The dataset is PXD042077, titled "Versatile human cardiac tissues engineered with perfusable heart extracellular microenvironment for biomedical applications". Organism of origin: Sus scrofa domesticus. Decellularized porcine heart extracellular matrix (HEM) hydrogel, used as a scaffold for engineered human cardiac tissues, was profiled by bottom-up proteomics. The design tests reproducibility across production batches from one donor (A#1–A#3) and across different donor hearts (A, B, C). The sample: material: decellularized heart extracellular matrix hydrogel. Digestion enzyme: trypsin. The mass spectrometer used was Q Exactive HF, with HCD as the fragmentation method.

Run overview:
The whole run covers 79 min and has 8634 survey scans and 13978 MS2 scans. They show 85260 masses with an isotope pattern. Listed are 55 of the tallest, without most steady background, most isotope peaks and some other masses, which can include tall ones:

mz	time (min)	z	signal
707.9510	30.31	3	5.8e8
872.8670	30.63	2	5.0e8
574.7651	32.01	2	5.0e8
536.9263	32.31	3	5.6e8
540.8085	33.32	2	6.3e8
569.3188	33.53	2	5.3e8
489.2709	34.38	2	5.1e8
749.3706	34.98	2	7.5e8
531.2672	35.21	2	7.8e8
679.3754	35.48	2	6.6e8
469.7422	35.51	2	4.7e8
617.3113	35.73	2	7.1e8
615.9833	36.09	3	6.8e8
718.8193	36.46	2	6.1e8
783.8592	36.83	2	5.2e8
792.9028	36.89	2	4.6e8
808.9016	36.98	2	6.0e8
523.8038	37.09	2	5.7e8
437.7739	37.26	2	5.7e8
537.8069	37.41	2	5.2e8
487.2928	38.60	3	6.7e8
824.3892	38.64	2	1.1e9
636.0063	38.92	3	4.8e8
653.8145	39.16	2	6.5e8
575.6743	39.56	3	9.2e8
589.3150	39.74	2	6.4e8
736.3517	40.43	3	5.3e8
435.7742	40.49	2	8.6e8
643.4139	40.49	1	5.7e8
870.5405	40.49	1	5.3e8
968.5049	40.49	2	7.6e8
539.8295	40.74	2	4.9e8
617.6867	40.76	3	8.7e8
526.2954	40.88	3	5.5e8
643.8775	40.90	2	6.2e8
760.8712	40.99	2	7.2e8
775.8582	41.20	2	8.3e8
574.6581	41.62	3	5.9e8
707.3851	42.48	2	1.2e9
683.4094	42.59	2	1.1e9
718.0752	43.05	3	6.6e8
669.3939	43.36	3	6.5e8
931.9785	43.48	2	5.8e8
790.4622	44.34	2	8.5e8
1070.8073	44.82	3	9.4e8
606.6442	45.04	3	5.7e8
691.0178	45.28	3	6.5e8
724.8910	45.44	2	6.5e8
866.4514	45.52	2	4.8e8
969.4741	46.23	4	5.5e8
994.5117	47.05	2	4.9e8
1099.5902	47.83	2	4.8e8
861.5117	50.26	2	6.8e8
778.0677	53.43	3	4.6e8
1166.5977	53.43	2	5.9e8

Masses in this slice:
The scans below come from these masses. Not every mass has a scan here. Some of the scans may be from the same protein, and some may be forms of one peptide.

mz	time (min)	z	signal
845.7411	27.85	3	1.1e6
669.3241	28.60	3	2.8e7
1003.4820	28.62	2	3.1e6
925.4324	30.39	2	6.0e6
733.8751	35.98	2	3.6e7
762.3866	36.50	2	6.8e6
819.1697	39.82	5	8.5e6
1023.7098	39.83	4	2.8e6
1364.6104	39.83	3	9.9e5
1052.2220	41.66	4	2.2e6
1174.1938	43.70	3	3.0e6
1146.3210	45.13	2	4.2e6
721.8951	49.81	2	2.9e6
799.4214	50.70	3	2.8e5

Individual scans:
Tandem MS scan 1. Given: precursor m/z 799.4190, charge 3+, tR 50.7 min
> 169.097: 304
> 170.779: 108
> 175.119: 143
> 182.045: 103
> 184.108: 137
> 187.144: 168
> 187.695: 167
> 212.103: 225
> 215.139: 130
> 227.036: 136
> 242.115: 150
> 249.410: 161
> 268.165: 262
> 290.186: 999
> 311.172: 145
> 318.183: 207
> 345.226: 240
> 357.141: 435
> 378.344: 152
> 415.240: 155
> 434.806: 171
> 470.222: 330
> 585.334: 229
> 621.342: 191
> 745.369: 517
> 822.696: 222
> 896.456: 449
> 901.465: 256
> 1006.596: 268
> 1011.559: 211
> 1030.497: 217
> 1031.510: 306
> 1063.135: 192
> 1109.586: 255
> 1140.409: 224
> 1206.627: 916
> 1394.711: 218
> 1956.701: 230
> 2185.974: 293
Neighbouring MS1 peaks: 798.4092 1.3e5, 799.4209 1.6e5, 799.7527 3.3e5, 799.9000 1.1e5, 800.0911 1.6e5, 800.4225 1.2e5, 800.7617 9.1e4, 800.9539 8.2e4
Candidates:
1) [Carbamidomethyl]-LFPAVFAQATSPNVFQFELGR: 0.65
From: Ryanodine receptor 2 (A0A4X1UPM2), if the peptide is right
Annotation:
* 169.10 = int. PA
* 175.12 = y1
* 184.11 = int. PN-CO
* 212.10 = int. PN
* 268.17 = int. PAV
* 290.19 = a2
* 311.17 = y5(2+)
* 318.18 = b2
* 345.23 = y3
* 415.24 = b3
* 585.33 = b5
* 621.34 = y5
* 896.46 = y7
* 1031.51 = y19-NH3(2+)
* 1109.59 = y9
* 1206.63 = y10
* 1394.71 = y12

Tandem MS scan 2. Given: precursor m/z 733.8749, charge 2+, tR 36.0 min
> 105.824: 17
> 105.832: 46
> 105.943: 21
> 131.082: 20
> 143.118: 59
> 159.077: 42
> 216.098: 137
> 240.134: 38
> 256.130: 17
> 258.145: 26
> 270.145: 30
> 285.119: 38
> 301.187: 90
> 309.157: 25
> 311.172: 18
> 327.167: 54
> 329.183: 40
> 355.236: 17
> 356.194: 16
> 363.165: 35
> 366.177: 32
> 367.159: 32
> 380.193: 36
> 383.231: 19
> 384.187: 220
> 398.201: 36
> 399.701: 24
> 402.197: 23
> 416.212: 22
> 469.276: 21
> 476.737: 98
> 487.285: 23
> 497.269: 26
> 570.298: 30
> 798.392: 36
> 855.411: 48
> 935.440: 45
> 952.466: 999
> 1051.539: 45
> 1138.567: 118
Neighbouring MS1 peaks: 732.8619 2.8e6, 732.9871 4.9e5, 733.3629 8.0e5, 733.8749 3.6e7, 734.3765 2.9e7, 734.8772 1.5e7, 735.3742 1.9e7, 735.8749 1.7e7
Candidates:
1) SAGISVPGPMGPSGPR: 0.99
From: Alpha1 chain of type I collagen (COL1A1, A0A1S7J210)
Annotation:
* 131.08 = a2
* 159.08 = b2
* 216.10 = b3
* 240.13 = int. GIS-H2O
* 258.15 = int. GIS
* 301.19 = a4
* 311.17 = b4-H2O
* 329.18 = b4
* 398.20 = b5-H2O
* 399.70 = y8(2+)
* 416.21 = b5
* 476.74 = y10(2+)
* 497.27 = b6-H2O
* 570.30 = y6
* 798.39 = y8
* 855.41 = y9
* 935.44 = y10-NH3
* 952.47 = y10
* 1051.54 = b12
* 1138.57 = b13

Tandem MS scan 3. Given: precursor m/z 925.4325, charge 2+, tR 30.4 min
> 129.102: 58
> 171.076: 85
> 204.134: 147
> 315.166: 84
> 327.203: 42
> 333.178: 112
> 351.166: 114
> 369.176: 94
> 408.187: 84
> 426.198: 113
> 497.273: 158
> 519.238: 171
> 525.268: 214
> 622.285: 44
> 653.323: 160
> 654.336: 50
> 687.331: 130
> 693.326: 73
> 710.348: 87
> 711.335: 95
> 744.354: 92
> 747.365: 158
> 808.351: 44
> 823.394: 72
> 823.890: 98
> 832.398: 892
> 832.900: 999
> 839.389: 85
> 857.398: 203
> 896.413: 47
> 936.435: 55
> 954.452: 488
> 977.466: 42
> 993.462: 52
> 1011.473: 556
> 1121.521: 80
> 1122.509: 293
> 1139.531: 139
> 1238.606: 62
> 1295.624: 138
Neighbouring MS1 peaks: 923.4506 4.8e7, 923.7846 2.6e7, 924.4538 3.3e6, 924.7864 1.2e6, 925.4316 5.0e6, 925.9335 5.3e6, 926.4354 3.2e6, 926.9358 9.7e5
Candidates:
1) GEP[Oxidation]GPTGVQGPP[Oxidation]GPAGEEGK: 0.70
From: Alpha1 chain of type I collagen (COL1A1, A0A1S7J210), if the peptide is right
Annotation:
* 129.10 = y1-H2O
* 171.08 = int. P[Oxidation]G
* 204.13 = y2
* 315.17 = y3-H2O
* 333.18 = y3
* 369.18 = int. P[Oxidation]GPT
* 426.20 = int. P[Oxidation]GPTG
* 519.24 = y5
* 525.27 = int. P[Oxidation]GPTGV
* 687.33 = y7
* 693.33 = b8-H2O
* 711.34 = b8
* 744.35 = y8
* 747.37 = y16(2+)
* 823.39 = y18-H2O(2+)
* 823.89 = y18-NH3(2+)
* 832.40 = y18(2+)
* 832.90 = y18(2+) iso1
* 839.39 = b9
* 857.40 = y9
* 896.41 = b10
* 936.44 = y10-H2O
* 954.45 = y10
* 993.46 = b11
* 1011.47 = y11
* 1121.52 = y12-H2O
* 1122.51 = y12-NH3
* 1139.53 = y12
* 1238.61 = y13
* 1295.62 = y14

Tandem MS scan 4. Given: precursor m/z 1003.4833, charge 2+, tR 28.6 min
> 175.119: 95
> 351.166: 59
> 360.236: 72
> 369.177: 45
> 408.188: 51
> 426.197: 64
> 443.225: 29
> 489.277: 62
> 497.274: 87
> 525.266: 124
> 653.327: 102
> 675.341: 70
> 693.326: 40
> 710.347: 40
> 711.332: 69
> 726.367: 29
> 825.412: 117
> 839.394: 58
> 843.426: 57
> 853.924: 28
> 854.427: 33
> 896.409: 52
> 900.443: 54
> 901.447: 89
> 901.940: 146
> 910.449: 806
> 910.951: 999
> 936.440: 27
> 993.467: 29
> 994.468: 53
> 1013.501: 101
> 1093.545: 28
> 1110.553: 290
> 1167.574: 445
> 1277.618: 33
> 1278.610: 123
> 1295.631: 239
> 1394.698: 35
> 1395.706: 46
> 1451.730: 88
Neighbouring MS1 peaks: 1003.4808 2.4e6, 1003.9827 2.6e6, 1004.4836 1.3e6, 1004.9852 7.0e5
Candidates:
1) GEP[Oxidation]GPTGVQGPP[Oxidation]GPAGEEGKR: 0.90
From: Alpha1 chain of type I collagen (COL1A1, A0A1S7J210)
Annotation:
* 175.12 = y1
* 360.24 = y3
* 369.18 = int. P[Oxidation]GPT
* 426.20 = int. P[Oxidation]GPTG
* 489.28 = y4
* 525.27 = int. P[Oxidation]GPTGV
* 675.34 = y6
* 693.33 = b8-H2O
* 711.33 = b8
* 726.37 = y15(2+)
* 825.41 = y17(2+)
* 839.39 = b9
* 843.43 = y8
* 853.92 = y18(2+)
* 854.43 = y18(2+) iso1
* 896.41 = b10
* 900.44 = y9
* 901.45 = y19-H2O(2+)
* 901.94 = y19-NH3(2+)
* 910.45 = y19(2+)
* 910.95 = y19(2+) iso1
* 993.47 = b11
* 994.47 = p-H2O(2+)
* 1013.50 = y10
* 1110.55 = y11
* 1167.57 = y12
* 1277.62 = y13-H2O
* 1278.61 = y13-NH3
* 1295.63 = y13
* 1394.70 = y14
* 1395.71 = y14 iso1
* 1451.73 = y15

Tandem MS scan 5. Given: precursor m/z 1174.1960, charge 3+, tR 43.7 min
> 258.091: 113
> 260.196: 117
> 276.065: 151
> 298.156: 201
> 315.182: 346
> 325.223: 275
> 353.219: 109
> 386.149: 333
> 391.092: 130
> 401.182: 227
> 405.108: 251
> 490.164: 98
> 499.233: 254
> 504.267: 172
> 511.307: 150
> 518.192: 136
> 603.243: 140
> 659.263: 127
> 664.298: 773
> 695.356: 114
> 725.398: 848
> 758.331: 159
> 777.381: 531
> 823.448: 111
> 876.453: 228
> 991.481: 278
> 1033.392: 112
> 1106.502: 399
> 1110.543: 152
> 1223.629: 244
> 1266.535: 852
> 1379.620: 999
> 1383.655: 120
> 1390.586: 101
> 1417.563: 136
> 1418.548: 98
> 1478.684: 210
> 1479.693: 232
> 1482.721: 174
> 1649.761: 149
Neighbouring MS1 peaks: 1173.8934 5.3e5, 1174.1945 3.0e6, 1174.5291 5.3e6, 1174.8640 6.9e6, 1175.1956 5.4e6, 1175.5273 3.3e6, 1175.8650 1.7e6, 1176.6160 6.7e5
Candidates:
1) DVWKPVPC[Carbamidomethyl]QIC[Carbamidomethyl]VC[Carbamidomethyl]DNGNVLC[Carbamidomethyl]DDVIC[Carbamidomethyl]DEIK: 0.99
From: Alpha1 chain of type I collagen (COL1A1, A0A1S7J210)
Annotation:
* 258.09 = int. PC[Carbamidomethyl]
* 260.20 = y2
* 276.07 = int. C[Carbamidomethyl]D
* 315.18 = int. WK
* 325.22 = int. KPV
* 386.15 = int. PC[Carbamidomethyl]Q
* 391.09 = int. C[Carbamidomethyl]DD
* 401.18 = b3
* 405.11 = int. C[Carbamidomethyl]DE
* 490.16 = int. C[Carbamidomethyl]DDV
* 499.23 = int. PC[Carbamidomethyl]QI
* 504.27 = y4
* 518.19 = int. IC[Carbamidomethyl]DE
* 659.26 = int. PC[Carbamidomethyl]QIC[Carbamidomethyl]
* 664.30 = y5
* 695.36 = int. PVPC[Carbamidomethyl]QI
* 725.40 = b6
* 758.33 = int. PC[Carbamidomethyl]QIC[Carbamidomethyl]V
* 777.38 = y6
* 876.45 = y7
* 991.48 = y8
* 1106.50 = y9
* 1110.54 = b9
* 1223.63 = b10
* 1266.54 = y10
* 1379.62 = y11
* 1383.66 = b11
* 1478.68 = y12
* 1479.69 = y12 iso1
* 1482.72 = b12
* 1649.76 = y14

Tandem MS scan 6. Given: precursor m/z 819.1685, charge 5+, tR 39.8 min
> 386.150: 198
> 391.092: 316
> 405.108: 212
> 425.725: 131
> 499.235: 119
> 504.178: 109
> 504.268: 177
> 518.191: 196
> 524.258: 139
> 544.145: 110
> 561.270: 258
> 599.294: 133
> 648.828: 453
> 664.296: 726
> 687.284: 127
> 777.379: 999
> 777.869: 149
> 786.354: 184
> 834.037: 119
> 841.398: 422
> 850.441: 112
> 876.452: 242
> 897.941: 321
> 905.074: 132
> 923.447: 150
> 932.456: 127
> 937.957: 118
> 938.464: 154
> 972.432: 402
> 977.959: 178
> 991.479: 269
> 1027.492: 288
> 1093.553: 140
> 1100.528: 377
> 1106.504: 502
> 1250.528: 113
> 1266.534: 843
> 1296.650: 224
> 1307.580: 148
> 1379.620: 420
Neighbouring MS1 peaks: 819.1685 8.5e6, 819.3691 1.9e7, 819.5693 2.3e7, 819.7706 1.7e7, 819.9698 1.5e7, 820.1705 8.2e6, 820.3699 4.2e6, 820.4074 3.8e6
Relative to scan 5, the neutral mass is about 571.24 Da heavier. The peaks in common include that scan's y4, y5, y6, y7, y8, y9, y10 and y11. Shifted by that mass: that scan's b3 to 972.43 (b7 here), b6 to 1296.65 (b10 here).
Candidates:
1) YHDRDVWKPVPC[Carbamidomethyl]QIC[Carbamidomethyl]VC[Carbamidomethyl]DNGNVLC[Carbamidomethyl]DDVIC[Carbamidomethyl]DEIK: 0.99
From: Alpha1 chain of type I collagen (COL1A1, A0A1S7J210)
Annotation:
* 386.15 = int. PC[Carbamidomethyl]Q
* 391.09 = int. C[Carbamidomethyl]DD
* 405.11 = int. C[Carbamidomethyl]DE
* 499.24 = int. PC[Carbamidomethyl]QI
* 504.18 = int. LC[Carbamidomethyl]DD
* 504.27 = y4
* 518.19 = int. IC[Carbamidomethyl]DE
* 561.27 = b13(3+)
* 599.29 = b9(2+)
* 648.83 = b10(2+)
* 664.30 = y5
* 687.28 = b5
* 777.38 = y6
* 786.35 = b6
* 834.04 = b20(3+)
* 841.40 = b13(2+)
* 876.45 = y7
* 897.94 = b14(2+)
* 905.07 = b22(3+)
* 972.43 = b7
* 977.96 = b15(2+)
* 991.48 = y8
* 1027.49 = b16(2+)
* 1100.53 = b8
* 1106.50 = y9
* 1266.53 = y10
* 1296.65 = b10
* 1307.58 = b21(2+)
* 1379.62 = y11

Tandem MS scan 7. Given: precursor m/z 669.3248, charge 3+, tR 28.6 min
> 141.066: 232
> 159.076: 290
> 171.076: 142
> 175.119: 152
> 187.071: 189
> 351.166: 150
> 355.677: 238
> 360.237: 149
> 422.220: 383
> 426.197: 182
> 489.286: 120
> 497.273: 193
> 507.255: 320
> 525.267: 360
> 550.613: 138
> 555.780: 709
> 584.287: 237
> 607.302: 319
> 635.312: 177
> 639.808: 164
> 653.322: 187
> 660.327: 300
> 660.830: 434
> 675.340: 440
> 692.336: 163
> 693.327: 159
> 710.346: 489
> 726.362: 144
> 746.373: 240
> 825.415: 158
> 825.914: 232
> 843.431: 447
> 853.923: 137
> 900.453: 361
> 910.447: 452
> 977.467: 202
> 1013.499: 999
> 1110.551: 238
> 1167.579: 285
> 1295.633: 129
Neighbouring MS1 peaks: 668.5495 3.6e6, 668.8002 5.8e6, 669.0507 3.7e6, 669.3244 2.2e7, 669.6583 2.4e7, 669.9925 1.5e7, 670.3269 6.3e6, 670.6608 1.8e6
The same neutral mass as scan 4, at another charge and at about the same time. Recurring here: scan 4's y10, y11, y12, y13, y15(2+), y17(2+), y18(2+) and y19(2+).
Candidates:
1) GEP[Oxidation]GPTGVQGPP[Oxidation]GPAGEEGKR: 0.90
From: Alpha1 chain of type I collagen (COL1A1, A0A1S7J210)
Annotation:
* 159.08 = a2
* 171.08 = int. P[Oxidation]G
* 175.12 = y1
* 187.07 = b2
* 360.24 = y3
* 422.22 = y8(2+)
* 426.20 = int. P[Oxidation]GPTG
* 507.26 = y10(2+)
* 525.27 = int. P[Oxidation]GPTGV
* 555.78 = y11(2+)
* 584.29 = y12(2+)
* 607.30 = y19(3+)
* 639.81 = y13-NH3(2+)
* 675.34 = y6
* 693.33 = b8-H2O
* 726.36 = y15(2+)
* 746.37 = y7
* 825.42 = y17(2+)
* 825.91 = y17(2+) iso1
* 843.43 = y8
* 853.92 = y18(2+)
* 900.45 = y9
* 910.45 = y19(2+)
* 1013.50 = y10
* 1110.55 = y11
* 1167.58 = y12
* 1295.63 = y13

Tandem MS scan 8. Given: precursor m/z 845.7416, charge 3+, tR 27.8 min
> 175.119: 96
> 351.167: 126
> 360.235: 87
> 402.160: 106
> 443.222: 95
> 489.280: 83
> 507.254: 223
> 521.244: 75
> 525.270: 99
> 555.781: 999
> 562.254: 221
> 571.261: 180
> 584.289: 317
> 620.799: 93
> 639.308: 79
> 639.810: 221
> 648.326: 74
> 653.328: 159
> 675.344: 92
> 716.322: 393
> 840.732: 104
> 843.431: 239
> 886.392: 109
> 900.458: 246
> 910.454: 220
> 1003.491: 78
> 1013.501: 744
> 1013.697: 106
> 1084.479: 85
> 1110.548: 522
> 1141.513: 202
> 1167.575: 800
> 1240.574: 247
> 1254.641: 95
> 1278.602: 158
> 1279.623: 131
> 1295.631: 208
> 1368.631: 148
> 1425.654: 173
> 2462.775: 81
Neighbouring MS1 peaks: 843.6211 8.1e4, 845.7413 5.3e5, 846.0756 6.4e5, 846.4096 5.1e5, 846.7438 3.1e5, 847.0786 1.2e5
Compared with scan 7, this peptide measures about 529.25 Da heavier. Shared peaks include scan 7's y10, y10(2+), y11, y11(2+), y12, y12(2+), y13 and y19(2+). Moved by the same mass: scan 7's b2 to 716.32 (b8 here).
Candidates:
1) GDTGAKGEP[Oxidation]GPTGVQGPP[Oxidation]GPAGEEGKR: 0.75
From: Alpha1 chain of type I collagen (COL1A1, A0A1S7J210), if the peptide is right
Annotation:
* 175.12 = y1
* 360.24 = y3
* 402.16 = b5
* 489.28 = y4
* 507.25 = y10(2+)
* 525.27 = int. P[Oxidation]GPTGV
* 555.78 = y11(2+)
* 562.25 = b13-H2O(2+)
* 571.26 = b13(2+)
* 584.29 = y12(2+)
* 620.80 = b14(2+)
* 639.31 = y13-H2O(2+)
* 639.81 = y13-NH3(2+)
* 648.33 = y13(2+)
* 675.34 = y6
* 716.32 = b8
* 843.43 = y8
* 886.39 = b10
* 900.46 = y9
* 910.45 = y19(2+)
* 1003.49 = y21(2+)
* 1013.50 = y10
* 1084.48 = b12
* 1110.55 = y11
* 1141.51 = b13
* 1167.58 = y12
* 1240.57 = b14
* 1278.60 = y13-NH3
* 1295.63 = y13
* 1368.63 = b15
* 1425.65 = b16

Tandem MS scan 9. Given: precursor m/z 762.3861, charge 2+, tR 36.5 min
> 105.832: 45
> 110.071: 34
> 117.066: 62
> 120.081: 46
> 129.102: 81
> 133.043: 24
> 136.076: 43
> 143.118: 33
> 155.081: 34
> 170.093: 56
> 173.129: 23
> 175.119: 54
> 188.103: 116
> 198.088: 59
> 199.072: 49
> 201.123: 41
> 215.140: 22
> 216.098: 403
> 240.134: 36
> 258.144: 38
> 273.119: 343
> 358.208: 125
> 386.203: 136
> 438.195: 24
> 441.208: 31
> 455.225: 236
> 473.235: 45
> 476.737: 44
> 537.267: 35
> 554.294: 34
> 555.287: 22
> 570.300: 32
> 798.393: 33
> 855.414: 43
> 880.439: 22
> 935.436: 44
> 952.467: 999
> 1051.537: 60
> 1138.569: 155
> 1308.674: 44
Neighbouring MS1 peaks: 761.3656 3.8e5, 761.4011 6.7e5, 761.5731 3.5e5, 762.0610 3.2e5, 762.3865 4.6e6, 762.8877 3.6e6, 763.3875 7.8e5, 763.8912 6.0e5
Compared with scan 2, the neutral mass is about 57.02 Da heavier. Recurring here: that scan's y6, y8, y9, y10 and y10(2+). Moved by the same mass: that scan's b2 to 216.10, b3 to 273.12, b4 to 386.20, b5 to 473.24.
Candidates:
1) [Carbamidomethyl]-SAGISVPGPMGPSGPR: 0.70
From: Alpha1 chain of type I collagen (COL1A1, A0A1S7J210), if the peptide is right
Annotation:
* 117.07 = a1
* 155.08 = int. PG
* 173.13 = int. IS-CO
* 175.12 = y1
* 188.10 = a2
* 198.09 = b2-H2O
* 201.12 = int. IS
* 216.10 = b2
* 240.13 = int. GIS-H2O
* 258.14 = int. GIS
* 273.12 = b3
* 358.21 = a4
* 386.20 = b4
* 455.23 = b5-H2O
* 473.24 = b5
* 476.74 = y10(2+)
* 554.29 = b6-H2O
* 570.30 = y6
* 798.39 = y8
* 855.41 = y9
* 935.44 = y10-NH3
* 952.47 = y10
* 1051.54 = y11
* 1138.57 = y12
* 1308.67 = y14

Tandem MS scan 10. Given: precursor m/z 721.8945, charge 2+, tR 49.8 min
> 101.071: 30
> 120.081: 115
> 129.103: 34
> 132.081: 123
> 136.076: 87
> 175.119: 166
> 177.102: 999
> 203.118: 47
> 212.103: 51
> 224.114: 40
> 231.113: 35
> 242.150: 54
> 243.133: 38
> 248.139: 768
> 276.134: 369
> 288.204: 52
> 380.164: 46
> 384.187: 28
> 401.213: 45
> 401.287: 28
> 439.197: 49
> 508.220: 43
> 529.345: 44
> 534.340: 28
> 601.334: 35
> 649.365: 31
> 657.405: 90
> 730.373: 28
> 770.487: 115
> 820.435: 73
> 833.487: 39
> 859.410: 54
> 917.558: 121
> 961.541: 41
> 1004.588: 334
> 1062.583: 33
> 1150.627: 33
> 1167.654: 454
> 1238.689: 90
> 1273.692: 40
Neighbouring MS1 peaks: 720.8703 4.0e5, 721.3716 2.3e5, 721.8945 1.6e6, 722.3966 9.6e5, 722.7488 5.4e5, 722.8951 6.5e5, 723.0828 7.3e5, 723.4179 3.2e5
Candidates:
1) [Carbamidomethyl]-FAYSFLQQLIR: 0.80
From: Ryanodine receptor 2 (A0A4X1UPM2), if the peptide is right
Annotation:
* 101.07 = imm(Q)
* 120.08 = imm(F)
* 136.08 = imm(Y)
* 175.12 = y1
* 177.10 = a1
* 242.15 = int. LQ
* 248.14 = a2
* 276.13 = b2
* 288.20 = y2
* 401.29 = y3
* 439.20 = b3
* 508.22 = b4-H2O
* 529.35 = y4
* 657.41 = y5
* 770.49 = y6
* 917.56 = y7
* 1004.59 = y8
* 1150.63 = y9-NH3
* 1167.65 = y9
* 1238.69 = y10

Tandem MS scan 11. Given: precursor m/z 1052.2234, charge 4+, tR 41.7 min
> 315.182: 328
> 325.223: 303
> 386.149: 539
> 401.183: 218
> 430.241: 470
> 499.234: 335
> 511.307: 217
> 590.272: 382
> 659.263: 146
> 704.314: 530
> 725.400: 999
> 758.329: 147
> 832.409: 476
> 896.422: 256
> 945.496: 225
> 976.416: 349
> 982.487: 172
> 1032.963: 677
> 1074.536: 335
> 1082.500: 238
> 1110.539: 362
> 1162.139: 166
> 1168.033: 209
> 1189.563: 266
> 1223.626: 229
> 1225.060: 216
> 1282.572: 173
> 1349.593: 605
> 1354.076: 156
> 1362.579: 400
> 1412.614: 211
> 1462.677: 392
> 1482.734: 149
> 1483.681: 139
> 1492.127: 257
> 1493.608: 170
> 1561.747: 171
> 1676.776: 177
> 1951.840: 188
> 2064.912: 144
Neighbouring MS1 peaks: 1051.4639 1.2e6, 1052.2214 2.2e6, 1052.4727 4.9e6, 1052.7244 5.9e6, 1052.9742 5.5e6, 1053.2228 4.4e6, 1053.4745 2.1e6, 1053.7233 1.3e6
Relative to scan 5, the neutral mass is about 685.30 Da heavier. The peaks in common include that scan's b3, b6, b9, b10 and b12. Shifted by that mass: scan 5's y2 to 945.50 (y8 here), y4 to 1189.56 (y10 here), y5 to 1349.59 (y11 here), y6 to 1462.68 (y12 here), y7 to 1561.75 (y13 here).
Candidates:
1) DVWKPVPC[Carbamidomethyl]QIC[Carbamidomethyl]VC[Carbamidomethyl]DNGNVLC[Carbamidomethyl]DDVIC[Carbamidomethyl]DEIKNC[Carbamidomethyl]PSAR: 0.99
From: Alpha1 chain of type I collagen (COL1A1, A0A1S7J210)
Annotation:
* 315.18 = y3-H2O
* 325.22 = int. KPV
* 386.15 = int. PC[Carbamidomethyl]Q
* 401.18 = b3
* 430.24 = y4
* 499.23 = int. PC[Carbamidomethyl]QI
* 511.31 = int. VWKP
* 590.27 = y5
* 659.26 = int. PC[Carbamidomethyl]QIC[Carbamidomethyl]
* 704.31 = y6
* 725.40 = b6
* 758.33 = int. PC[Carbamidomethyl]QIC[Carbamidomethyl]V
* 832.41 = y7
* 945.50 = y8
* 976.42 = y16(2+)
* 982.49 = b8
* 1032.96 = y17(2+)
* 1074.54 = y9
* 1082.50 = y18(2+)
* 1110.54 = b9
* 1168.03 = y20(2+)
* 1189.56 = y10
* 1223.63 = b10
* 1225.06 = y21(2+)
* 1282.57 = y22(2+)
* 1349.59 = y11
* 1354.08 = y23-NH3(2+)
* 1362.58 = y23(2+)
* 1462.68 = y12
* 1482.73 = b12
* 1492.13 = y25(2+)
* 1561.75 = y13
* 1676.78 = y14
* 1951.84 = y16
* 2064.91 = y17

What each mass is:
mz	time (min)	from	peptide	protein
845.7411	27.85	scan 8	GDTGAKGEP[Oxidation]GPTGVQGPP[Oxidation]GPAGEEGKR (uncertain)	COL1A1, if the peptide is right
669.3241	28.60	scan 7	GEP[Oxidation]GPTGVQGPP[Oxidation]GPAGEEGKR	COL1A1
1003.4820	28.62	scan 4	GEP[Oxidation]GPTGVQGPP[Oxidation]GPAGEEGKR	COL1A1
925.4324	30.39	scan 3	GEP[Oxidation]GPTGVQGPP[Oxidation]GPAGEEGK (uncertain)	COL1A1, if the peptide is right
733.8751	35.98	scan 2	SAGISVPGPMGPSGPR	COL1A1
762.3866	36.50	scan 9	[Carbamidomethyl]-SAGISVPGPMGPSGPR (uncertain)	COL1A1, if the peptide is right
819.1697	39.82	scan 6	YHDRDVWKPVPC[Carbamidomethyl]QIC[Carbamidomethyl]VC[Carbamidomethyl]DNGNVLC[Carbamidomethyl]DDVIC[Carbamidomethyl]DEIK	COL1A1
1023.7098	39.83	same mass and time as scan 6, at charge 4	YHDRDVWKPVPC[Carbamidomethyl]QIC[Carbamidomethyl]VC[Carbamidomethyl]DNGNVLC[Carbamidomethyl]DDVIC[Carbamidomethyl]DEIK	COL1A1
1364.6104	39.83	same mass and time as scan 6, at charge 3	YHDRDVWKPVPC[Carbamidomethyl]QIC[Carbamidomethyl]VC[Carbamidomethyl]DNGNVLC[Carbamidomethyl]DDVIC[Carbamidomethyl]DEIK	COL1A1
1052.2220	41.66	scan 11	DVWKPVPC[Carbamidomethyl]QIC[Carbamidomethyl]VC[Carbamidomethyl]DNGNVLC[Carbamidomethyl]DDVIC[Carbamidomethyl]DEIKNC[Carbamidomethyl]PSAR	COL1A1
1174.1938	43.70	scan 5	DVWKPVPC[Carbamidomethyl]QIC[Carbamidomethyl]VC[Carbamidomethyl]DNGNVLC[Carbamidomethyl]DDVIC[Carbamidomethyl]DEIK	COL1A1
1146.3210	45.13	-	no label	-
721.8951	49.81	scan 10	[Carbamidomethyl]-FAYSFLQQLIR (uncertain)	Ryanodine receptor 2 (A0A4X1UPM2), if the peptide is right
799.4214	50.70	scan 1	[Carbamidomethyl]-LFPAVFAQATSPNVFQFELGR (uncertain)	Ryanodine receptor 2 (A0A4X1UPM2), if the peptide is right

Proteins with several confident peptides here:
- Scans 2, 4, 5, 6, 7 and 11: 5 peptides of Alpha1 chain of type I collagen (COL1A1, A0A1S7J210). These scans cover residues 50-88, 174-189 and 451-471 of its 1466 residues. Scans 3, 8 and 9 may belong here too.